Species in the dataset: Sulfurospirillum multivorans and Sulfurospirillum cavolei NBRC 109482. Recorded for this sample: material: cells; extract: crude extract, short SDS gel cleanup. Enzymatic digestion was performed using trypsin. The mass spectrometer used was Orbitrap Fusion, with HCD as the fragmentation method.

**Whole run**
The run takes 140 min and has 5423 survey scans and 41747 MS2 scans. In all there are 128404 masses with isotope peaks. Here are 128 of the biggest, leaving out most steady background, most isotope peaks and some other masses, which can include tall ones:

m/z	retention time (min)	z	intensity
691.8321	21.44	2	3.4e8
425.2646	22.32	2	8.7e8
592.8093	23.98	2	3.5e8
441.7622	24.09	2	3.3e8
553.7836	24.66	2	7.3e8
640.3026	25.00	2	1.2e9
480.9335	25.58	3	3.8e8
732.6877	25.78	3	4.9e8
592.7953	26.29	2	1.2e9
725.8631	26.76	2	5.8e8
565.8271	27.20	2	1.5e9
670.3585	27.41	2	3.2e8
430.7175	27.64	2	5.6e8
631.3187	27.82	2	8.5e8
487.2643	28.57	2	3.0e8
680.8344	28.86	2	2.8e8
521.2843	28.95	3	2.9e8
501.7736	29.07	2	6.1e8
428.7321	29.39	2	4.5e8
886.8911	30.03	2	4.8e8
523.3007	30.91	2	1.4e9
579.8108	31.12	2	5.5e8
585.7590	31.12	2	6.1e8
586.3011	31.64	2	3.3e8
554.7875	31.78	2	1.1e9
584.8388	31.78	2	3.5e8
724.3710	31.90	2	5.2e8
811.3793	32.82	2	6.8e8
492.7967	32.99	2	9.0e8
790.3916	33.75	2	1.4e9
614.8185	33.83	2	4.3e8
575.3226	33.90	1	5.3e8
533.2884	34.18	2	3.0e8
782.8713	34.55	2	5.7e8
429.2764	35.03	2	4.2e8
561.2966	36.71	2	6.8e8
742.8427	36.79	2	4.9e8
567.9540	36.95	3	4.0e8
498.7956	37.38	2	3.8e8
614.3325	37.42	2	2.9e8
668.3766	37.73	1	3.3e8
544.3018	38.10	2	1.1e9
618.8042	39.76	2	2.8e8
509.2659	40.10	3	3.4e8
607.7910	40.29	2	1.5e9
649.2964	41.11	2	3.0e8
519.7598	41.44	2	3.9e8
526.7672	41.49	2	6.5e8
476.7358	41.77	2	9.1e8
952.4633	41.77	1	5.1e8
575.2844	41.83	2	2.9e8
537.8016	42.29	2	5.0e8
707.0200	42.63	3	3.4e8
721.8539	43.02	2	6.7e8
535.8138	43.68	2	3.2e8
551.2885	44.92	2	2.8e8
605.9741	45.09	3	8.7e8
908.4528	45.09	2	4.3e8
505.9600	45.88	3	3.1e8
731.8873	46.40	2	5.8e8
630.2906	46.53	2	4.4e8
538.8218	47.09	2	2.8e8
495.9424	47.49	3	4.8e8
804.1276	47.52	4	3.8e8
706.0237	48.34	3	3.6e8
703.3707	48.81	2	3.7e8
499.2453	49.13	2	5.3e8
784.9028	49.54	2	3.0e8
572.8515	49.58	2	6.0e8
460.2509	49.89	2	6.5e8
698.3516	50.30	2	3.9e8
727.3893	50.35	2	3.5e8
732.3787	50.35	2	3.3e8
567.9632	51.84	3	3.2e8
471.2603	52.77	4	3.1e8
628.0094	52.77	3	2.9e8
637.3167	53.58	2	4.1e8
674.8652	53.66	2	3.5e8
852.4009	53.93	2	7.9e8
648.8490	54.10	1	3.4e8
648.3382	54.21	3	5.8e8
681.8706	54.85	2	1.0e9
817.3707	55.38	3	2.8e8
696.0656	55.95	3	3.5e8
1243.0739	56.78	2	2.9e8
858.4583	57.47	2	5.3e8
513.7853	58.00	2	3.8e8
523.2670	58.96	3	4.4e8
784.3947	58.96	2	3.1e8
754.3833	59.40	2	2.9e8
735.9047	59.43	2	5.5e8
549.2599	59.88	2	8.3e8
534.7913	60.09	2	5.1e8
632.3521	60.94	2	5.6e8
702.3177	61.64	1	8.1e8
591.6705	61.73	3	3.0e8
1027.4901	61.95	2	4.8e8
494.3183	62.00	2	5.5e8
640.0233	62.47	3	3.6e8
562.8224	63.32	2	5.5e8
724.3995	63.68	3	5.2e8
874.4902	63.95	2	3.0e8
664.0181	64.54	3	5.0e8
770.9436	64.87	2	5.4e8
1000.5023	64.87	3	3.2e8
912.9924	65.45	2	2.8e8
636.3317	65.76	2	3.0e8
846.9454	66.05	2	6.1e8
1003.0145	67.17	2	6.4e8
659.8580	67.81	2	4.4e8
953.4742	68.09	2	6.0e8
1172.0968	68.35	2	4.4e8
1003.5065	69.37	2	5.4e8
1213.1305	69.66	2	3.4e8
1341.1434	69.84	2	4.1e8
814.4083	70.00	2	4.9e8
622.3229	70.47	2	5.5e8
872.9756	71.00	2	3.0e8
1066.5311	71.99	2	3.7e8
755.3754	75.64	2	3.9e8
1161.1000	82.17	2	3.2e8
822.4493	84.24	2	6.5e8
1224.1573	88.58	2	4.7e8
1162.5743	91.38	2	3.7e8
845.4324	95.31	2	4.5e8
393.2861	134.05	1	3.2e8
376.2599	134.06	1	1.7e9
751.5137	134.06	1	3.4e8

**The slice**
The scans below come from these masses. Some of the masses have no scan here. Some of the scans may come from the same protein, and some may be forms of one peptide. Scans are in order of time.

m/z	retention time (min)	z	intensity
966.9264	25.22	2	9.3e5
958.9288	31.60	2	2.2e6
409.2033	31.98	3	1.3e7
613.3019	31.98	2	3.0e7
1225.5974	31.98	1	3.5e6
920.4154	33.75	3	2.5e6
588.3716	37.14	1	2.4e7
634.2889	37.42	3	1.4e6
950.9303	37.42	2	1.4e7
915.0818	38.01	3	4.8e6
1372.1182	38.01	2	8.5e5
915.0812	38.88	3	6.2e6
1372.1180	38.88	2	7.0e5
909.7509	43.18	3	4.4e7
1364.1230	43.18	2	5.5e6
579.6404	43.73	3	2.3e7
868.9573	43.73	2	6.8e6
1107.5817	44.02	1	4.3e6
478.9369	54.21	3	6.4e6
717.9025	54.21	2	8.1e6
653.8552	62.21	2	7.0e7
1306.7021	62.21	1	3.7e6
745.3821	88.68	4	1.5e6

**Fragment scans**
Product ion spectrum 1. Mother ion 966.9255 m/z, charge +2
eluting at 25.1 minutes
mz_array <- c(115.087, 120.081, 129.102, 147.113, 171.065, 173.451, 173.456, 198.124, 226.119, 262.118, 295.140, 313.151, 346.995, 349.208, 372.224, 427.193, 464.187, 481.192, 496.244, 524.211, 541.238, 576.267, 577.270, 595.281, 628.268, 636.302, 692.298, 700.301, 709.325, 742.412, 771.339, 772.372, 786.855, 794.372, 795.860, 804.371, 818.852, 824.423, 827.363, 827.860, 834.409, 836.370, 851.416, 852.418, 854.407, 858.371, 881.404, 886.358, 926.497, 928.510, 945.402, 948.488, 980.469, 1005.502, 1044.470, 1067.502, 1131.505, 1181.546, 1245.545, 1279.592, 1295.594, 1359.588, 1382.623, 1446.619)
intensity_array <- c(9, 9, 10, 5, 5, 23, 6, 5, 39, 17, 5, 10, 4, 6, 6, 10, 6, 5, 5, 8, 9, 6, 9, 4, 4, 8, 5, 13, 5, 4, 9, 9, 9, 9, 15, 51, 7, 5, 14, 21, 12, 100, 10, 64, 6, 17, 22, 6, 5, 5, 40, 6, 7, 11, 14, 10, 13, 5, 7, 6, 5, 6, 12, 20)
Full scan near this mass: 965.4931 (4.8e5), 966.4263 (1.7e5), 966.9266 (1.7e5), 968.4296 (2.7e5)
Peak identities: y16(2+) 836.370, y16-CH4SO(2+) 804.371, y9 945.402, y9-CH4SO 881.404, y16-NH3(2+) 827.860, y14 1446.619, b2 262.118, y8 858.371, y16-H2O(2+) 827.363, y10 1044.470, y6 700.301, y11 1131.505, y14-CH4SO 1382.623, y1-H2O 129.102, internal NPQS 427.193, internal PQS 313.151, y11-CH4SO 1067.502, y7 771.339, internal PQSNN 541.238, F immonium 120.081, y8-CH4SO 794.372, y6-CH4SO 636.302, y12 1245.545, y10-CH4SO 980.469, y13 1359.588, y3 349.208, y12-CH4SO 1181.546, y13-CH4SO 1295.594, y1 147.113, internal PQS-H2O 295.140, y4 496.244, internal PQSNNS 628.268
Best hit: FNPQSNNSVSSAGM(ox)M(ox)TTK (confidence 99%)

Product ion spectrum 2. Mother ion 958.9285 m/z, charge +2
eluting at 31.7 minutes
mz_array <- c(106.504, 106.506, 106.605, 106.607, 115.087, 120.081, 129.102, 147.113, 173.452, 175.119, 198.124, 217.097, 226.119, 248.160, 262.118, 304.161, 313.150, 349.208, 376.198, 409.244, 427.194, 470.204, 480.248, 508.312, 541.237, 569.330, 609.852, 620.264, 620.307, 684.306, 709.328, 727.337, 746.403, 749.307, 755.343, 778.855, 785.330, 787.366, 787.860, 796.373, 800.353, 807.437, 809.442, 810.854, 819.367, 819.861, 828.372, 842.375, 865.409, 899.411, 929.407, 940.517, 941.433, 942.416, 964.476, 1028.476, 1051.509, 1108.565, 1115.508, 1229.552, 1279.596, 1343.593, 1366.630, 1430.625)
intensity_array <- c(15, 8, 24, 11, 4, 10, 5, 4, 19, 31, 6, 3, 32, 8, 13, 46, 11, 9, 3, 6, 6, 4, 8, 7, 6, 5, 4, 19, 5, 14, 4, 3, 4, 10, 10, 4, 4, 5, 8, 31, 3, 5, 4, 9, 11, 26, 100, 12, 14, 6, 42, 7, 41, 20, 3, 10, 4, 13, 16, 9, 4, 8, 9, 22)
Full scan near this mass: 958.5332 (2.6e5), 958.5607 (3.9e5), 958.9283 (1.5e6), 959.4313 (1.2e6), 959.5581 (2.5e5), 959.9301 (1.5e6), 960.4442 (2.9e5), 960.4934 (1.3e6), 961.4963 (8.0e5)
Relative to scan 1, this peptide measures about 15.99 Da lighter. The peaks in common include scan 1's b2, y1 and y3. Shifted by that mass: scan 1's y4 to 480.248, y6 to 684.306, y7 to 755.343, y8 to 842.375, y9 to 929.407.
Peak identities: y16(2+) 828.372, y9 929.407, internal PQ 226.119, y16-CH4SO(2+) 796.373, y16-NH3(2+) 819.861, y14 1430.625, y11 1115.508, y9-CH4SO 865.409, y6 684.306, b2 262.118, y8 842.375, internal PQS 313.150, y16-H2O(2+) 819.367, y10 1028.476, y7 755.343, F immonium 120.081, y14-CH4SO 1366.630, y12 1229.552, y3 349.208, y4 480.248, y13 1343.593, y2 248.160, internal PQ-CO 198.124, internal NPQS 427.194, internal PQSNN 541.237, y6-CH4SO 620.307, y1-H2O 129.102, y11-CH4SO 1051.509, y13-CH4SO 1279.596, b4-NH3 470.204, y1 147.113, y10-CH4SO 964.476
Best hit: FNPQSNNSVSSAGM(ox)MTTK (confidence 95%)

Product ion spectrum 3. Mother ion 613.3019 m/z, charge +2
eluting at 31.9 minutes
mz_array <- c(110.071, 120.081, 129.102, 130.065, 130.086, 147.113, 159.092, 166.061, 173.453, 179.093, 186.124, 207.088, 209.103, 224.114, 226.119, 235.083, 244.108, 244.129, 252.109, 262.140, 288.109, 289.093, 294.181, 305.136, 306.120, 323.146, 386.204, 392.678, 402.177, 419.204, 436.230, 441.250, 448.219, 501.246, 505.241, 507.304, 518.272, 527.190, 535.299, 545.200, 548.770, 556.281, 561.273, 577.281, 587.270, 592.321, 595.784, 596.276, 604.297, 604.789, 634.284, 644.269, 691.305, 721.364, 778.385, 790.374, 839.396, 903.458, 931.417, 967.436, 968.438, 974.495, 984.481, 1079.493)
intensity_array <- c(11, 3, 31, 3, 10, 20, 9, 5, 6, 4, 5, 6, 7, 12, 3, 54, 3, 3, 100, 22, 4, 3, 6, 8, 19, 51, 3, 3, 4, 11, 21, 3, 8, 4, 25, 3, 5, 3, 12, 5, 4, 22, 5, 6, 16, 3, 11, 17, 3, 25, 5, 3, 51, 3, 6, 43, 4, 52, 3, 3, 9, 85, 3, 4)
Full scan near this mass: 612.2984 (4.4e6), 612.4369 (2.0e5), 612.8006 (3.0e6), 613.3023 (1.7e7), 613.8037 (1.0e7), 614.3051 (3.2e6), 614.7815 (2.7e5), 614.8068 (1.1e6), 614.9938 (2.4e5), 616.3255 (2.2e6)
Peak identities: b2 252.109, y9 974.495, b2-NH3 235.083, y8 903.458, y6 691.305, b3 323.146, y7 790.374, y1-H2O 129.102, prec-NH3(2+) 604.789, y4 505.241, y10(2+) 556.281, y2 262.140, b4 436.230, y1 147.113, b3-NH3 306.120, b5 535.299, a2 224.114, H immonium 110.071, b4-NH3 419.204, y1-NH3 130.086, W immonium 159.092, b3-H2O 305.136, y3 448.219, internal HA 209.103, b8 778.385, y5 634.284, b5-NH3 518.272, b10 1079.493, b7 721.364, y2-H2O 244.129, b6 592.321, a5 507.304, prec-H2O(2+) 604.297, internal GW 244.108
Best hit: NHALVGEGWDK (confidence 99%)

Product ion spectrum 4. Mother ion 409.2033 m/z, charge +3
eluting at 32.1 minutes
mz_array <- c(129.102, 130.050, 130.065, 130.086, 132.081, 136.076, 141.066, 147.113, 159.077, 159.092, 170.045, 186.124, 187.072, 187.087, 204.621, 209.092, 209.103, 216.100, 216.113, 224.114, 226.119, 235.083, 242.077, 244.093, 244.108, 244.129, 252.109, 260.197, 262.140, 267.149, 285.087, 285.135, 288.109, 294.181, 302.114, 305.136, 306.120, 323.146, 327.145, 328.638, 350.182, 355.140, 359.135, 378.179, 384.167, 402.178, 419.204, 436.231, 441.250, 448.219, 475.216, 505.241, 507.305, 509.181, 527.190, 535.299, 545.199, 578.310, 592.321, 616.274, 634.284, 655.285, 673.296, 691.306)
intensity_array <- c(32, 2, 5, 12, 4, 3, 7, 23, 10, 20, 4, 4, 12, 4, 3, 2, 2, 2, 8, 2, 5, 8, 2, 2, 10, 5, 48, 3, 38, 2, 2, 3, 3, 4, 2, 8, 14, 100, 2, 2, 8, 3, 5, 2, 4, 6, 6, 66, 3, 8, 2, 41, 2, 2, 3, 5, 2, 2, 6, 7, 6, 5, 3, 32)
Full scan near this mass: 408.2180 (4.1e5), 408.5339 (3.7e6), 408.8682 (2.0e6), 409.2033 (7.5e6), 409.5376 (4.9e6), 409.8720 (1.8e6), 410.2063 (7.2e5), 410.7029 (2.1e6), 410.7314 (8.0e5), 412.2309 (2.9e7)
Same neutral mass as scan 3, at another charge and at about the same time. The peaks in common include that scan's b5, b6, y1, y2, y3, y4, y5 and y6.
Peak identities: b3 323.146, b4 436.231, b2 252.109, y4 505.241, y2 262.140, y6 691.306, y1-H2O 129.102, y1 147.113, W immonium 159.092, b3-NH3 306.120, y1-NH3 130.086, internal GE 187.072, internal GE-CO 159.077, internal GW 244.108, internal GW-CO 216.113, y3 448.219, b2-NH3 235.083, b3-H2O 305.136, y5-H2O 616.274, b4-NH3 419.204, b6 592.321, y5 634.284, b5 535.299, y2-H2O 244.129, internal GWD 359.135, y6-H2O 673.296, internal GEG 244.093, internal WD 302.114, internal HA 209.103, y3-NH3(2+) 216.100, a5 507.305, a2 224.114
Best hit: NHALVGEGWDK (confidence 99%)

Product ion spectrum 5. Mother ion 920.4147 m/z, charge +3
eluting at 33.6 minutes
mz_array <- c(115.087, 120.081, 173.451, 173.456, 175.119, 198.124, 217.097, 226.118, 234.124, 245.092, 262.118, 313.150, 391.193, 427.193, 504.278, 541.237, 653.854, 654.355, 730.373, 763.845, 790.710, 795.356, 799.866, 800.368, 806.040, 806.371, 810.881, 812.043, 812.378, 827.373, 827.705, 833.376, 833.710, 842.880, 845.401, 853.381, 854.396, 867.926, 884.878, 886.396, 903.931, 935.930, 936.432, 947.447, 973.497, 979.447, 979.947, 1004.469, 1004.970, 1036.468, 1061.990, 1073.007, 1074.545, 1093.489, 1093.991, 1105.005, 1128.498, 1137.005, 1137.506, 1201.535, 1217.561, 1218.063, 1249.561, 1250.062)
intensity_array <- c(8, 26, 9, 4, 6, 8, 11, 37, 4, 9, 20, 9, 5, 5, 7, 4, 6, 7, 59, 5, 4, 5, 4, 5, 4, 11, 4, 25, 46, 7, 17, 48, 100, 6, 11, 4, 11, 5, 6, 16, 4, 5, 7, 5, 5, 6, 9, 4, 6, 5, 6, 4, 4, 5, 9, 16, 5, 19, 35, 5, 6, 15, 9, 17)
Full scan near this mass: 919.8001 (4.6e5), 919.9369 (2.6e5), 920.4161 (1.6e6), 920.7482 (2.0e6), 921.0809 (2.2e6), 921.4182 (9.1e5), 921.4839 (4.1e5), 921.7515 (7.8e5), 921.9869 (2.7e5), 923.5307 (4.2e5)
Compared with scan 1, this peptide measures about 826.39 Da heavier. Shared peaks include that scan's b2. Shifted by that mass, divided by the ion's charge: that scan's y1 to 973.497 (y8 here), y16(2+) to 1249.561 (y23(2+) here).
Peak identities: y23(3+) isotope 833.710, y6 730.373, y23(3+) 833.376, y21(2+) isotope 1137.506, F immonium 120.081, b2 262.118, y21(2+) 1137.005, y23(2+) isotope 1250.062, y16(2+) 886.396, y21-CH4SO(2+) 1105.005, y23-CH4SO(2+) isotope 1218.063, y16-CH4SO(2+) 854.396, y7 845.401, internal PQS 313.150, y20(2+) isotope 1093.991, y23(2+) 1249.561, y18(2+) isotope 979.947, b2-NH3 245.092, y4 504.278, y17(2+) isotope 936.432, y23-CH4SO(2+) 1217.561, y15(2+) 842.880, y18(2+) 979.447, y19-CH4SO(2+) isotope 1004.970, y1 175.119, y13(2+) 763.845, y18-CH4SO(2+) 947.447, y17(2+) 935.930, y20(2+) 1093.489, y19(2+) 1036.468, internal NPQS 427.193, y3 391.193, y8 973.497, y9 1074.545, internal PQSNN 541.237, y17-CH4SO(2+) 903.931, y19-CH4SO(2+) 1004.469, y15-CH4SO(2+) 810.881, a2 234.124
Best hit: FNPQSNNSVSSAGM(ox)M(ox)TTKDPELSER (confidence 99%)

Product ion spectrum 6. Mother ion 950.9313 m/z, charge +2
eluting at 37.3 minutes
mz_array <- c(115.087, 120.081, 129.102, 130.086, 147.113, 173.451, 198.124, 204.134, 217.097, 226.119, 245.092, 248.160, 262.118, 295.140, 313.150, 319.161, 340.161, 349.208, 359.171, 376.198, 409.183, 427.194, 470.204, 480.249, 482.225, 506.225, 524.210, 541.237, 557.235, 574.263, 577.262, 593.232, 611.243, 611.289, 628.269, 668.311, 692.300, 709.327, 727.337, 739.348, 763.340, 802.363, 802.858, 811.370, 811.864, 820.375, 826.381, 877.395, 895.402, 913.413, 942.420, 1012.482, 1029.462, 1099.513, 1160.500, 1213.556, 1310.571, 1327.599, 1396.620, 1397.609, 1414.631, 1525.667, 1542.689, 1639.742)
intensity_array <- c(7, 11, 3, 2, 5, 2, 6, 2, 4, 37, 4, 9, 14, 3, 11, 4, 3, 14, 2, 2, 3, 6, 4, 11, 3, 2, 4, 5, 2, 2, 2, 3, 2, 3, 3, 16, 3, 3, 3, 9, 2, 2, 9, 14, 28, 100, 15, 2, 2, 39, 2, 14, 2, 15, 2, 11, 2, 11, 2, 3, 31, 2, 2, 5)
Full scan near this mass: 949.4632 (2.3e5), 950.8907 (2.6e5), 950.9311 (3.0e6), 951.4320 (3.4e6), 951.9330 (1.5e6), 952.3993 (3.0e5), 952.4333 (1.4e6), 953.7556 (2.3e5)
Relative to scan 2, the neutral mass is about 15.99 Da lighter. Shared peaks include that scan's b2, y1, y2, y3 and y4. Moved by the same mass: that scan's y6 to 668.311, y7 to 739.348, y8 to 826.381, y9 to 913.413, y10 to 1012.482.
Peak identities: y16(2+) 820.375, y9 913.413, internal PQ 226.119, y14 1414.631, y16-NH3(2+) 811.864, y6 668.311, y11 1099.513, y8 826.381, b2 262.118, y10 1012.482, y16-H2O(2+) 811.370, y3 349.208, F immonium 120.081, y4 480.249, y12 1213.556, internal PQS 313.150, y13 1327.599, y7 739.348, y2 248.160, internal PQ-CO 198.124, internal NPQS 427.194, internal PQSNN 541.237, y1 147.113, y16 1639.742, b2-NH3 245.092, b4-NH3 470.204, y5 611.289, y14-NH3 1397.609, internal PQS-H2O 295.140, y1-H2O 129.102, internal NPQ 340.161, internal PQSNNS 628.269, y17(2+) 877.395, y15 1542.689, y1-NH3 130.086, y13-NH3 1310.571, b3 359.171, prec-NH3(2+) 942.420, y15-NH3 1525.667, y14-H2O 1396.620, y9-H2O 895.402, b5 574.263, y15-NH3(2+) 763.340, b5-NH3 557.235
Best hit: FNPQSNNSVSSAGMMTTK (confidence 99%)

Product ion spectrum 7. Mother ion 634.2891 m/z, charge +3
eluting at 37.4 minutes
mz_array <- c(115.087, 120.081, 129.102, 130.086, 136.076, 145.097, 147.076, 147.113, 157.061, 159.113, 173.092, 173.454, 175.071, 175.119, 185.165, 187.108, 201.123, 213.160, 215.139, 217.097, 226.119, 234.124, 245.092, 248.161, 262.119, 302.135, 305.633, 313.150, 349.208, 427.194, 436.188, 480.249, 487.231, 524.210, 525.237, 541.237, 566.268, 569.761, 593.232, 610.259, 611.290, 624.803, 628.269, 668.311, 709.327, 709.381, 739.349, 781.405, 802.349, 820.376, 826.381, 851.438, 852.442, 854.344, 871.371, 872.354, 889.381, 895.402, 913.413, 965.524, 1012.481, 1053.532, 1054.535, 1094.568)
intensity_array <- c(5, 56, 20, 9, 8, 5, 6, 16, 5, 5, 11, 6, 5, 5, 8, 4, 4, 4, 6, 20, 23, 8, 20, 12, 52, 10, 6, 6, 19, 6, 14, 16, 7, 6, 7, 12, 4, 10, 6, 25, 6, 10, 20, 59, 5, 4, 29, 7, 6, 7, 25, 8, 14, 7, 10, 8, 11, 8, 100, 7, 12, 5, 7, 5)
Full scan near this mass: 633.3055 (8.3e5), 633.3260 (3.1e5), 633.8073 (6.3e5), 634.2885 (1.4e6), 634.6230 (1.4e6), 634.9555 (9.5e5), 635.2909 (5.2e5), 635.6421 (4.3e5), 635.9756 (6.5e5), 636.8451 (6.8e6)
The same neutral mass as scan 6, at another charge and at about the same time. Shared peaks include scan 6's y4, y5, y6, y7, y8, y9, y10 and y16(2+).
Peak identities: y9 913.413, y6 668.311, F immonium 120.081, b2 262.119, y7 739.349, y8 826.381, internal PQ 226.119, internal PQSNNS 628.269, y1-H2O 129.102, b2-NH3 245.092, y3 349.208, y4 480.249, y1 147.113, y10 1012.481, y2 248.161, internal PQSNN 541.237, b8 889.381, b8-H2O 871.371, y1-NH3 130.086, a2 234.124, b8-NH3 872.354, y9-H2O 895.402, b4 487.231, y16(2+) 820.376, y5 611.290, internal NPQS 427.194, internal PQS 313.150, internal SS-CO 147.076, b7 802.349, internal SS-H2O 157.061, internal SV-CO 159.113, internal SS 175.071, internal SV 187.108
Best hit: FNPQSNNSVSSAGMMTTK (confidence 99%)

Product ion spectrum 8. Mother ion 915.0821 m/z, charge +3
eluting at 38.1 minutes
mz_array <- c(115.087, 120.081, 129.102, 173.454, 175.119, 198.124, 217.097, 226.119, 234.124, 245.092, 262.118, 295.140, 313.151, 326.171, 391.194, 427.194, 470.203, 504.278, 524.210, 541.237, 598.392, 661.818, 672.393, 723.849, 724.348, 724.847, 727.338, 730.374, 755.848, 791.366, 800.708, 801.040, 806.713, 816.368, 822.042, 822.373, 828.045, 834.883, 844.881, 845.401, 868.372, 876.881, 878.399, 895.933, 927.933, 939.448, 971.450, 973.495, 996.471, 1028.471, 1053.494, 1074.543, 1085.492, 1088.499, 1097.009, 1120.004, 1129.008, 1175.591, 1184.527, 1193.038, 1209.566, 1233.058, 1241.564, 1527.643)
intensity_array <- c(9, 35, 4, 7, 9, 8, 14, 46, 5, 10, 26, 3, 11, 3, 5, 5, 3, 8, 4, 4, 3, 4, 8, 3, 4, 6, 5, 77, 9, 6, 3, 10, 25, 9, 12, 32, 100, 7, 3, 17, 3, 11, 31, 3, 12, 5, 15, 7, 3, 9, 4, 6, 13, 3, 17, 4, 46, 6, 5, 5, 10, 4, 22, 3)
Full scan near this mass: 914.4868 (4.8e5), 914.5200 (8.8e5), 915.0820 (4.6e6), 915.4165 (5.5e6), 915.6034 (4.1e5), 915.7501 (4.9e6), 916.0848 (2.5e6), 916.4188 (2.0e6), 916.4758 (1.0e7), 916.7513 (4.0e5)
Against scan 5, this peptide measures about 16.00 Da lighter. The peaks in common include scan 5's b2, y1, y3, y4, y6, y7, y8 and y9. Shifted by that mass, divided by the ion's charge: scan 5's y13(2+) to 755.848, y15(2+) to 834.883, y16(2+) to 878.399, y17(2+) to 927.933, y18(2+) to 971.450.
Peak identities: y23(3+) 828.045, y6 730.374, y21(2+) 1129.008, internal PQ 226.119, F immonium 120.081, y16(2+) 878.399, b2 262.118, y23(2+) 1241.564, y7 845.401, y21-CH4SO(2+) 1097.009, y18(2+) 971.450, y20(2+) 1085.492, y17(2+) 927.933, internal PQS 313.151, b2-NH3 245.092, y23-CH4SO(2+) 1209.566, y19(2+) 1028.471, y1 175.119, y13(2+) 755.848, internal PQ-CO 198.124, y4 504.278, y15(2+) 834.883, y8 973.495, y10 1175.591, y9 1074.543, y14(2+) 791.366, y13-CH4SO(2+) 2nd isotope 724.847, y22(2+) 1193.038, y12(2+) 727.338, y3 391.194, y18-CH4SO(2+) 939.448, y22-NH3(2+) 1184.527, internal NPQS 427.194, a2 234.124, y21-H2O(2+) 1120.004, y20-CH4SO(2+) 1053.494, internal PQSNN 541.237, y23-NH3(2+) 1233.058, y11(2+) 661.818, y13-CH4SO(2+) isotope 724.348, y19-CH4SO(2+) 996.471, y17-CH4SO(2+) 895.933, b4-NH3 470.203, y13-CH4SO(2+) 723.849, internal PQS-H2O 295.140
Best hit: FNPQSNNSVSSAGMM(ox)TTKDPELSER (confidence 85%) or FNPQSNNSVSSAGM(ox)MTTKDPELSER (confidence 10%)
The fragments leave the site open.

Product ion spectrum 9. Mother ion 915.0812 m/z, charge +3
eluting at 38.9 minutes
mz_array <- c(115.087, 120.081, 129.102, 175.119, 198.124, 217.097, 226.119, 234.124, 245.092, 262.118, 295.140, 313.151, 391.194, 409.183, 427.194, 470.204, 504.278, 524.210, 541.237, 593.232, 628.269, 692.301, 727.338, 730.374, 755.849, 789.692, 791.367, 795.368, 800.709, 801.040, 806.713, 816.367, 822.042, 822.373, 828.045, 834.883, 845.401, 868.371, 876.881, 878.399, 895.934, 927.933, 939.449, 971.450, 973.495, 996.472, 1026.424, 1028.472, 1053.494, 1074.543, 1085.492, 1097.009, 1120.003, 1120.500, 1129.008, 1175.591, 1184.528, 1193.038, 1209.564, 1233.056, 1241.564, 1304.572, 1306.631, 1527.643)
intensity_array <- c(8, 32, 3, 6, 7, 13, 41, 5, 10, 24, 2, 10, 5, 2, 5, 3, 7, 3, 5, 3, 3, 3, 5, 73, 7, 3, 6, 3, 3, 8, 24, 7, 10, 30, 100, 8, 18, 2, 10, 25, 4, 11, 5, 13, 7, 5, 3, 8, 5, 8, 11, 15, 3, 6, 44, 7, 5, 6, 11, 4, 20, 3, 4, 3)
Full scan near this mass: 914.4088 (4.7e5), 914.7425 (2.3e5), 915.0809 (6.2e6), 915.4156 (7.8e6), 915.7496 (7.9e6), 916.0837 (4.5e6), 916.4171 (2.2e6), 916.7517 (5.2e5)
Same precursor as scan 8. A modification may sit on another residue here, which would move the fragments between the two sites. Recurring here: that scan's y17(2+), y18(2+), y19(2+), y20(2+), y21(2+), y22(2+), y23(2+) and y23(3+).
Peak identities: y23(3+) 828.045, y6 730.374, y21(2+) 1129.008, internal PQ 226.119, F immonium 120.081, y16(2+) 878.399, b2 262.118, y23(2+) 1241.564, y7 845.401, y21-CH4SO(2+) 1097.009, y18(2+) 971.450, y17(2+) 927.933, y20(2+) 1085.492, y23-CH4SO(2+) 1209.564, internal PQS 313.151, b2-NH3 245.092, y19(2+) 1028.472, y9 1074.543, y15(2+) 834.883, y4 504.278, internal PQ-CO 198.124, y13(2+) 755.849, y10 1175.591, y8 973.495, y21-H2O(2+) isotope 1120.500, y1 175.119, y22(2+) 1193.038, y14(2+) 791.367, internal PQSNN 541.237, y12(2+) 727.338, y3 391.194, y20-CH4SO(2+) 1053.494, a2 234.124, y22-NH3(2+) 1184.528, y18-CH4SO(2+) 939.449, internal NPQS 427.194, y19-CH4SO(2+) 996.472, y23-NH3(2+) 1233.056, y17-CH4SO(2+) 895.934, y11 1306.631, b4-NH3 470.204, internal PQSNNS 628.269, y21-H2O(2+) 1120.003, internal PQS-H2O 295.140
Best hit: FNPQSNNSVSSAGM(ox)MTTKDPELSER (confidence 95%)

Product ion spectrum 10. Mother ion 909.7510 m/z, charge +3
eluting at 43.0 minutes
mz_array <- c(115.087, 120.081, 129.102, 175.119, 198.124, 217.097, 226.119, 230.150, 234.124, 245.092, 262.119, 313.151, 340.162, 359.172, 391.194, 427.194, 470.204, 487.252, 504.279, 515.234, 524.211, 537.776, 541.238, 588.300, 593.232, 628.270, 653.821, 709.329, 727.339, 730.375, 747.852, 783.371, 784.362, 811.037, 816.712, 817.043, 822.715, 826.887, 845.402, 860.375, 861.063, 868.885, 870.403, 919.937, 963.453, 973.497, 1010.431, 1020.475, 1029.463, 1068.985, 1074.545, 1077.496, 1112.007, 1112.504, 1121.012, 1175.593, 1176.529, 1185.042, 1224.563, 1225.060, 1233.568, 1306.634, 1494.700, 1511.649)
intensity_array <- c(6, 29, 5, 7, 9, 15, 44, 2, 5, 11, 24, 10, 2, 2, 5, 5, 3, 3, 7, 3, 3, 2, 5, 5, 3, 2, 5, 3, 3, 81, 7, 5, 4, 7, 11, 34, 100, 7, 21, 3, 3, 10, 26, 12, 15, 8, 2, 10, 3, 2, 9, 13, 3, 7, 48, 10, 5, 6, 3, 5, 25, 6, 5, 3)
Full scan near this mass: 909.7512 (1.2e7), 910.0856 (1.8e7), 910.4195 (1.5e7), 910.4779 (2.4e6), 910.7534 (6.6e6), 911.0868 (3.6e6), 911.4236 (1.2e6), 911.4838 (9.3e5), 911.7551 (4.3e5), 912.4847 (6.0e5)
Relative to scan 9, this peptide measures about 15.99 Da lighter. The peaks in common include that scan's y3, y4, y6, y7, y8, y9, y10 and y11. Shifted by that mass, divided by the ion's charge: scan 9's y13(2+) to 747.852, y14(2+) to 783.371, y15(2+) to 826.887, y16(2+) to 870.403, y17(2+) to 919.937.
Peak identities: y23(3+) 822.715, y6 730.375, y21(2+) 1121.012, internal PQ 226.119, F immonium 120.081, y16(2+) 870.403, b2 262.119, y7 845.402, y18(2+) 963.453, y20(2+) 1077.496, y17(2+) 919.937, b2-NH3 245.092, y19(2+) 1020.475, y10 1175.593, internal PQS 313.151, y9 1074.545, internal PQ-CO 198.124, y8 973.497, y4 504.279, y13(2+) 747.852, y15(2+) 826.887, y1 175.119, y21-H2O(2+) isotope 1112.504, y11 1306.634, y22(2+) 1185.042, y10(2+) 588.300, y22-NH3(2+) 1176.529, internal PQSNN 541.238, y3 391.194, a2 234.124, y23-NH3(2+) 1225.060, internal NPQS 427.194, y11(2+) 653.821, y14(2+) 783.371, y13 1494.700, y8(2+) 487.252, y21-H2O(2+) 1112.007, b4-NH3 470.204, y23-H2O(2+) 1224.563, y9(2+) 537.776, internal TK 230.150, b3 359.172, internal PQSNNS 628.270, y20-NH3(2+) 1068.985, internal NPQ 340.162
Best hit: FNPQSNNSVSSAGMMTTKDPELSER (confidence 99%)

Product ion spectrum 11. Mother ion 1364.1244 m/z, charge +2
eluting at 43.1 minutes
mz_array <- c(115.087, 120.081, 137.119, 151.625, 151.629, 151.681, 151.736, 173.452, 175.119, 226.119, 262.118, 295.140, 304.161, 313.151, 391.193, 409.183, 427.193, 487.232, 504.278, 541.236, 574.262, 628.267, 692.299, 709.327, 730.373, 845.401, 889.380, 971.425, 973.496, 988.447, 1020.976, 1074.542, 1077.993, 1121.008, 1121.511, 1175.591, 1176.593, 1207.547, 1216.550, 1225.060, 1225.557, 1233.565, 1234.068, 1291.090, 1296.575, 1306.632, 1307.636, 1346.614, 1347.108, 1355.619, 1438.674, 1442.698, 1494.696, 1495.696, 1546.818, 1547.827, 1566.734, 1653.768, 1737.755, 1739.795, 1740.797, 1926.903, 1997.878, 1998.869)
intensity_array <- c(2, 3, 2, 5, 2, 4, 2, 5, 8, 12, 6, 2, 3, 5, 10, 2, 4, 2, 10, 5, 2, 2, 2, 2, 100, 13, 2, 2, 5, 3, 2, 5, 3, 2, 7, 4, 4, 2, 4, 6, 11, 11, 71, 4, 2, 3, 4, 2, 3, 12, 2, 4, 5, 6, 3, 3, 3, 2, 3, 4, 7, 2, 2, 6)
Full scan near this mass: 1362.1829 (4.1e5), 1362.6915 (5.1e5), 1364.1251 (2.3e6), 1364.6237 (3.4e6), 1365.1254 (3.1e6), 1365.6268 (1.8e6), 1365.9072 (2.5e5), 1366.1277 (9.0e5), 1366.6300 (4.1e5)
Same neutral mass as scan 10, in a different charge state and at about the same time. Recurring here: scan 10's y6, y7, y8, y9, y10, y11, y13 and y21(2+).
Peak identities: y6 730.373, y7 845.401, prec-NH3(2+) 1355.619, internal PQ 226.119, y23-NH3(2+) isotope 1225.557, y4 504.278, y3 391.193, y1 175.119, y16 isotope 1740.797, y23-NH3(2+) 1225.060, y13 isotope 1495.696, b2 262.118, internal PQSNN 541.236, internal PQS 313.151, y13 1494.696, y9 1074.542, y8 973.496, y10 isotope 1176.593, y10 1175.591, internal NPQS 427.193, y11 isotope 1307.636, y16 1739.795, y11 1306.632, b9 988.447, F immonium 120.081, y2 304.161, internal PQS-H2O 295.140, b9-NH3 971.425, b19 1997.878, internal PQSNNS 628.267, b8 889.380, b4 487.232, y21(2+) 1121.008, b5 574.262
Best hit: FNPQSNNSVSSAGMMTTKDPELSER (confidence 99%)

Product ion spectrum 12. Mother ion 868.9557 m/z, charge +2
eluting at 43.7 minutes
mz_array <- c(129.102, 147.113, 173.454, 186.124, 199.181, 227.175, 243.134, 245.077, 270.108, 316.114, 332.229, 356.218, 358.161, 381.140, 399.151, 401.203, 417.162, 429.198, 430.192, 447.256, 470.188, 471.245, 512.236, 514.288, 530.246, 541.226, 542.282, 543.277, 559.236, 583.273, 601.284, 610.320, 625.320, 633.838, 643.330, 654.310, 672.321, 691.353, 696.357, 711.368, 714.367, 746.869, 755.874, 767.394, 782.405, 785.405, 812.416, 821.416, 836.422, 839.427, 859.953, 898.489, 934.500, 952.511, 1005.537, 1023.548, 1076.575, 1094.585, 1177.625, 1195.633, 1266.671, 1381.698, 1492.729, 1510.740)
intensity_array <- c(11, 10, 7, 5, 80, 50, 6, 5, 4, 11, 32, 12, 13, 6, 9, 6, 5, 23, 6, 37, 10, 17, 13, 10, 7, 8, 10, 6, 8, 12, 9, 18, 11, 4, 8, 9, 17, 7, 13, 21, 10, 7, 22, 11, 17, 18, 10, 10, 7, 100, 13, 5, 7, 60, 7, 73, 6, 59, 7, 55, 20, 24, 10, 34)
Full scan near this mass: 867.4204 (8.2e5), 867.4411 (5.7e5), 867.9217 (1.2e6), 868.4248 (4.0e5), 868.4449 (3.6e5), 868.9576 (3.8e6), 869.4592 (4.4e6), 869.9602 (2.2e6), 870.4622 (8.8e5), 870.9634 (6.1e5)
Peak identities: y8 839.427, a2 199.181, y10 1023.548, y9 952.511, y11 1094.585, y12 1195.633, b2 227.175, y4 447.256, y15 1510.740, y3 332.229, y14 1381.698, internal IEDA 429.198, y15(2+) 755.874, y6 711.368, y13 1266.671, y5 610.320, b8 785.405, b4 471.245, y7 782.405, b7-H2O 696.357, prec-H2O(2+) 859.953, internal IED 358.161, b3 356.218, b6-H2O 625.320, internal EDA 316.114, b8-H2O 767.394, y1-H2O 129.102, b7 714.367, y8-H2O 821.416, y15-H2O 1492.729, y16(2+) 812.416, b5 542.282, a5 514.288, y1 147.113, b6 643.330, y10-H2O 1005.537, y15-H2O(2+) 746.869, y12-H2O 1177.625, y14(2+) 691.353, y9-H2O 934.500, internal IE 243.134, y11-H2O 1076.575, internal EDAT 417.162, internal ED 245.077, b9 898.489, internal GK 186.124, y13(2+) 633.838
Best hit: IIEDATAALGATYN(deam)GKK (confidence 99%)

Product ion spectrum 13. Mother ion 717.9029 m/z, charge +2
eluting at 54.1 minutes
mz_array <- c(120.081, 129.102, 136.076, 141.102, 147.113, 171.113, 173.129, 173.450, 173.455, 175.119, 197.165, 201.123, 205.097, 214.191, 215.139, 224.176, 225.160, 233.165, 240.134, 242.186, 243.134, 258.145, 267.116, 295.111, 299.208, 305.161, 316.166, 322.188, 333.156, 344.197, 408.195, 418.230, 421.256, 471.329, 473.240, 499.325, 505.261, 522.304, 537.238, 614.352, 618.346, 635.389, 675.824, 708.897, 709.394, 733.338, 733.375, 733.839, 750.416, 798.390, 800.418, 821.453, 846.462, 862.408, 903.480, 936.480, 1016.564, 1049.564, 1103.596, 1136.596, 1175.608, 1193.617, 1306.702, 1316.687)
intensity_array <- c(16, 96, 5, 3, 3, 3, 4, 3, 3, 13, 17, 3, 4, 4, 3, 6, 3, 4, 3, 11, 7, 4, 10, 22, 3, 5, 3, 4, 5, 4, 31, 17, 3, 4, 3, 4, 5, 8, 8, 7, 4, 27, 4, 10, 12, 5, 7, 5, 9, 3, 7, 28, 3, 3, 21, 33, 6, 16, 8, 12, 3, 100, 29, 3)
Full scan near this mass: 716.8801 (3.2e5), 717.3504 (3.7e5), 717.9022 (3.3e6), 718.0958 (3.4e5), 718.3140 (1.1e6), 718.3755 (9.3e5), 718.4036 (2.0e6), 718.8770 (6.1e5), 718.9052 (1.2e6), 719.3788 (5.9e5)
Peak identities: y11 1193.617, y8 936.480, y12 1306.702, y7 821.453, y5 635.389, F immonium 120.081, y9 1049.564, y1 175.119, prec-NH3(2+) 709.394, y10 1136.596, b2 242.186, prec-H2O(2+) 708.897, y6 750.416, y4 522.304, b8 800.418, b6 614.352, b2-H2O 224.176, y2-NH3 305.161, b5 499.325, a2 214.191, a5 471.329, y2 322.188, internal SL-CO 173.129, internal IGS 258.145, internal IG 171.113, internal IT 215.139, y11-H2O 1175.608, internal SL 201.123, internal IGS-H2O 240.134, b3 299.208, y3 421.256, b2-NH3 225.160
Best hit: KIGSLDADITVFR (confidence 99%)
Likely also present: FGQSLGIDLSPSSK, charge 2, m/z 718.38; its peaks: y1 147.113, b2 205.097, b3 333.156, y4 418.230, y5 505.261, y6 618.346, y7 733.375, y8 846.462, y9 903.480, y10 1016.564, y11 1103.596

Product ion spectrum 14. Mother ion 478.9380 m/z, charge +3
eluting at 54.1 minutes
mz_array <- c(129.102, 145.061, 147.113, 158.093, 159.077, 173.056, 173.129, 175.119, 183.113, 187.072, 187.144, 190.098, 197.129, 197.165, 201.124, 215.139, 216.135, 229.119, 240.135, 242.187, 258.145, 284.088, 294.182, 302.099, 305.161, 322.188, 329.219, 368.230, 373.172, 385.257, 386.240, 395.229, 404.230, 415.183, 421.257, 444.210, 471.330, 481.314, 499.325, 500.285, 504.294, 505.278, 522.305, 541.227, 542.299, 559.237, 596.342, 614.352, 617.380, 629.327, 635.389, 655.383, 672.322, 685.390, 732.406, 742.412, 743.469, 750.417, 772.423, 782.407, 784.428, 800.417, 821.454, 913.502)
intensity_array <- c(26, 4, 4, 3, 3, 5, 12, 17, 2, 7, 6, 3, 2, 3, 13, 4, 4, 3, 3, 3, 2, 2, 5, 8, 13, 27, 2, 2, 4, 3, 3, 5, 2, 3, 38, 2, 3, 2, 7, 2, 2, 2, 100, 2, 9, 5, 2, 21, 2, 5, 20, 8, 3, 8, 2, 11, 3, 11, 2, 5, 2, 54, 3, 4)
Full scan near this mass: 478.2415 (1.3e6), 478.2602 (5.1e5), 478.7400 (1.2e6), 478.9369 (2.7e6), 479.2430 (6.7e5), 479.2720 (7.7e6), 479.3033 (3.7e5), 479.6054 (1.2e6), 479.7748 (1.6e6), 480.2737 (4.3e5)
The same neutral mass as scan 13, at another charge and at about the same time. Shared peaks include that scan's b8, y1, y2, y3, y4, y5, y6 and y7.
Peak identities: y4 522.305, b8 800.417, y3 421.257, y2 322.188, b6 614.352, y5 635.389, y1 175.119, y2-NH3 305.161, internal SL 201.124, internal SL-CO 173.129, y6 750.417, b7 685.390, b5 499.325, internal DA 187.072, internal IT-CO 187.144, b8-H2O 782.407, b9 913.502, internal IT 215.139, internal GS 145.061, internal GSLD 373.172, b4 386.240, b2 242.187, internal DA-CO 159.077, y1-NH3 158.093, internal IGS-H2O 240.135, y7 821.454, internal LD 229.119, a5 471.330, b5-H2O 481.314, b6-H2O 596.342, y4-NH3 505.278, a8 772.423, y6-H2O 732.406, y5-H2O 617.380, y4-H2O 504.294, b4-H2O 368.230, y3-NH3 404.230, internal IGS 258.145, internal SL-H2O 183.113, internal IT-H2O 197.129
Best hit: KIGSLDADITVFR (confidence 99%)
Likely also present: DGEIFTFK, charge 2, m/z 478.74; its peaks: y1 147.113, b2 173.056, y2 294.182, b3 302.099, y3 395.229, b4 415.183, y4 542.299, y5 655.383, y6 784.428

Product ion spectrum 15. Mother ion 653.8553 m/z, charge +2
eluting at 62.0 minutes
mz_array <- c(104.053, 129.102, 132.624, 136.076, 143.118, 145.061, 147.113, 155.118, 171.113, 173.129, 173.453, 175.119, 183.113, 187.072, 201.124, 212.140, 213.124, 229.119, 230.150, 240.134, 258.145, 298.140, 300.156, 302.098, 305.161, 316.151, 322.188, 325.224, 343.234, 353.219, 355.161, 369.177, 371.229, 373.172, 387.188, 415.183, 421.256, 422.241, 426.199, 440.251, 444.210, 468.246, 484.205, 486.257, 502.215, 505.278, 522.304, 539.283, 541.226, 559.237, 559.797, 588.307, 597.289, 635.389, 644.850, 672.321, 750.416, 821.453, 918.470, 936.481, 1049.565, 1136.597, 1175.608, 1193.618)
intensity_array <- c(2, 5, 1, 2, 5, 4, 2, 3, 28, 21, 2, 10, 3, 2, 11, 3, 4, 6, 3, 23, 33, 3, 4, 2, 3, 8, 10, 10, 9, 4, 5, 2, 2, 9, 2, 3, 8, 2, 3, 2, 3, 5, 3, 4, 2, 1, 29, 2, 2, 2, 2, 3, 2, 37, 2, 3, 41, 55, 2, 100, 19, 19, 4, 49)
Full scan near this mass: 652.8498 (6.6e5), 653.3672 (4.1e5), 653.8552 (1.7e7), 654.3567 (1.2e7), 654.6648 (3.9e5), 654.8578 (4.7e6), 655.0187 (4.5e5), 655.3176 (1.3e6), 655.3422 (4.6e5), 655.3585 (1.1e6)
Against scan 13, this peptide measures about 128.10 Da lighter. Recurring here: that scan's y4, y5, y6, y7, y8, y9, y10 and y11. Shifted by that mass: scan 13's b3 to 171.113 (b2 here), b5 to 371.229 (b4 here), b6 to 486.257 (b5 here), b8 to 672.321 (b7 here).
Peak identities: y8 936.481, y7 821.453, y11 1193.618, y6 750.416, y5 635.389, b3 258.145, y4 522.304, b2 171.113, b3-H2O 240.134, internal SL-CO 173.129, y9 1049.565, y10 1136.597, internal SL 201.124, y2 322.188, y1 175.119, a4 343.234, internal GSLD 373.172, internal SLD 316.151, y3 421.256, internal LD 229.119, a2 143.118, b5-H2O 468.246, b4-H2O 353.219, b5 486.257, internal LDA 300.156, y11-H2O 1175.608, internal GS 145.061, b7 672.321, internal SL-H2O 183.113, y2-NH3 305.161, internal SLD-H2O 298.140, a3 230.150, y11-H2O(2+) 588.307, internal LDAD 415.183, y8-H2O 918.470, internal DAD 302.098, prec-H2O(2+) 644.850, y10-H2O(2+) 559.797, b6-H2O 539.283, internal DA 187.072, b4 371.229, internal SLDA 387.188, y4-NH3 505.278
Best hit: IGSLDADITVFR (confidence 99%)

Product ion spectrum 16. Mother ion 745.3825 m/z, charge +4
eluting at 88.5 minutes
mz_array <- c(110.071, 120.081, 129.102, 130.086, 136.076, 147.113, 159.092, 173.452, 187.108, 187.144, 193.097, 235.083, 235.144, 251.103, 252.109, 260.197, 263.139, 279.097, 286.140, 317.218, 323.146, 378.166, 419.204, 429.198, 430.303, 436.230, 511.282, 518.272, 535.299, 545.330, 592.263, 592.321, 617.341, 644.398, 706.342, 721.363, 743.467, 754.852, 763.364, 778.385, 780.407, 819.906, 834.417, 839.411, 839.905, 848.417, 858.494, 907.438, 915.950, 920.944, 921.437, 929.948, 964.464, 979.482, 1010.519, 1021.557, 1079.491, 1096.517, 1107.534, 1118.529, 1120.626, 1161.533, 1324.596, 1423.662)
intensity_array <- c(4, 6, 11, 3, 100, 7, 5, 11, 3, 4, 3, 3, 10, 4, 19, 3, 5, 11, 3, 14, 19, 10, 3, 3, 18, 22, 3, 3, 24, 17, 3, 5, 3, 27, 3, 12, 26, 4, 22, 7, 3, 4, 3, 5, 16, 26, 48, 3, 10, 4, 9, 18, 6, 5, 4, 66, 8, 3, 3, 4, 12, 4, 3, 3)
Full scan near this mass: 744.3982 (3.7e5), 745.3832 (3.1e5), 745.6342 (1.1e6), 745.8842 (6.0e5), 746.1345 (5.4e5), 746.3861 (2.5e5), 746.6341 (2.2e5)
Relative to scan 3, the neutral mass is about 1752.91 Da heavier. Shared peaks include scan 3's b3, b4, b5, b6, b7, b8, b10 and y1.
Peak identities: Y immonium 136.076, y9 1021.557, y8 858.494, y6 644.398, y7 743.467, b16(2+) 848.417, b5 535.299, b14(2+) 763.364, b4 436.230, b2 252.109, b3 323.146, y4 430.303, b17(2+) 929.948, y5 545.330, b16-NH3(2+) 839.905, y3 317.218, y10 1120.626, b7 721.363, internal YD 279.097, y1-H2O 129.102, internal YV-CO 235.144, internal VYD 378.166, b17-NH3(2+) 921.437, b10 1079.491, y1 147.113, b8 778.385, b9 964.464, F immonium 120.081, W immonium 159.092, b18(2+) 979.482, internal YV 263.139, b6 592.321, b16-H2O(2+) 839.411, b14-NH3(2+) 754.852, b15(2+) 819.906, b20(2+) 1118.529, internal YD-CO 251.103, b17-H2O(2+) 920.944, H immonium 110.071, y1-NH3 130.086, internal DVVD 429.198, b2-NH3 235.083, b5-NH3 518.272, internal VGE 286.140, b13(2+) 706.342, y9(2+) 511.282, y2 260.197, b4-NH3 419.204
Best hit: NHALVGEGWDKFGNLGYVYDVVDIGLK (confidence 99%)

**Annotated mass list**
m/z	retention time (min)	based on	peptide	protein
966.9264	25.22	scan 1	FNPQSNNSVSSAGM(ox)M(ox)TTK	3-amino-5-hydroxybenzoic acid synthase family protein (A0AA86E021)
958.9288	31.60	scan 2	FNPQSNNSVSSAGM(ox)MTTK	3-amino-5-hydroxybenzoic acid synthase family protein (A0AA86E021)
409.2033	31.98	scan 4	NHALVGEGWDK	3-amino-5-hydroxybenzoic acid synthase family protein (A0AA86E021)
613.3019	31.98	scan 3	NHALVGEGWDK	3-amino-5-hydroxybenzoic acid synthase family protein (A0AA86E021)
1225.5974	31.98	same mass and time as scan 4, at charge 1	NHALVGEGWDK	3-amino-5-hydroxybenzoic acid synthase family protein (A0AA86E021)
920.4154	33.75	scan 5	FNPQSNNSVSSAGM(ox)M(ox)TTKDPELSER	3-amino-5-hydroxybenzoic acid synthase family protein (A0AA86E021)
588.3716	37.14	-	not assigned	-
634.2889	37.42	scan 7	FNPQSNNSVSSAGMMTTK	3-amino-5-hydroxybenzoic acid synthase family protein (A0AA86E021)
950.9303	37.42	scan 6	FNPQSNNSVSSAGMMTTK	3-amino-5-hydroxybenzoic acid synthase family protein (A0AA86E021)
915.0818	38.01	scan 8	FNPQSNNSVSSAGMM(ox)TTKDPELSER (site uncertain)	3-amino-5-hydroxybenzoic acid synthase family protein (A0AA86E021)
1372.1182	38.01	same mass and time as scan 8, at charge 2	FNPQSNNSVSSAGMM(ox)TTKDPELSER (site uncertain)	3-amino-5-hydroxybenzoic acid synthase family protein (A0AA86E021)
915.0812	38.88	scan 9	FNPQSNNSVSSAGM(ox)MTTKDPELSER	3-amino-5-hydroxybenzoic acid synthase family protein (A0AA86E021)
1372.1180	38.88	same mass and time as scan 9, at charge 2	FNPQSNNSVSSAGM(ox)MTTKDPELSER	3-amino-5-hydroxybenzoic acid synthase family protein (A0AA86E021)
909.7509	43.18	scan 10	FNPQSNNSVSSAGMMTTKDPELSER	3-amino-5-hydroxybenzoic acid synthase family protein (A0AA86E021)
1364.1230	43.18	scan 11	FNPQSNNSVSSAGMMTTKDPELSER	3-amino-5-hydroxybenzoic acid synthase family protein (A0AA86E021)
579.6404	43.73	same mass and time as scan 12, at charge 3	IIEDATAALGATYN(deam)GKK	3-amino-5-hydroxybenzoic acid synthase family protein (A0AA86E021)
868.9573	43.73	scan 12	IIEDATAALGATYN(deam)GKK	3-amino-5-hydroxybenzoic acid synthase family protein (A0AA86E021)
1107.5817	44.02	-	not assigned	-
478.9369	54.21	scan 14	KIGSLDADITVFR	3-amino-5-hydroxybenzoic acid synthase family protein (A0AA86E021)
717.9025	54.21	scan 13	KIGSLDADITVFR	3-amino-5-hydroxybenzoic acid synthase family protein (A0AA86E021)
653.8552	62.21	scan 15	IGSLDADITVFR	3-amino-5-hydroxybenzoic acid synthase family protein (A0AA86E021)
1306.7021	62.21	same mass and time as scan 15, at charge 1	IGSLDADITVFR	3-amino-5-hydroxybenzoic acid synthase family protein (A0AA86E021)
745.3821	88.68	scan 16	NHALVGEGWDKFGNLGYVYDVVDIGLK	3-amino-5-hydroxybenzoic acid synthase family protein (A0AA86E021)

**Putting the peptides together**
- Scans 1, 2, 3, 4, 5, 6, 7, 8, 9, 10, 11, 12, 13, 14, 15 and 16: 7 peptides of 3-amino-5-hydroxybenzoic acid synthase family protein (SMUL_1930, A0AA86E021). These scans cover residues 151-204 and 210-236 of its 377 residues.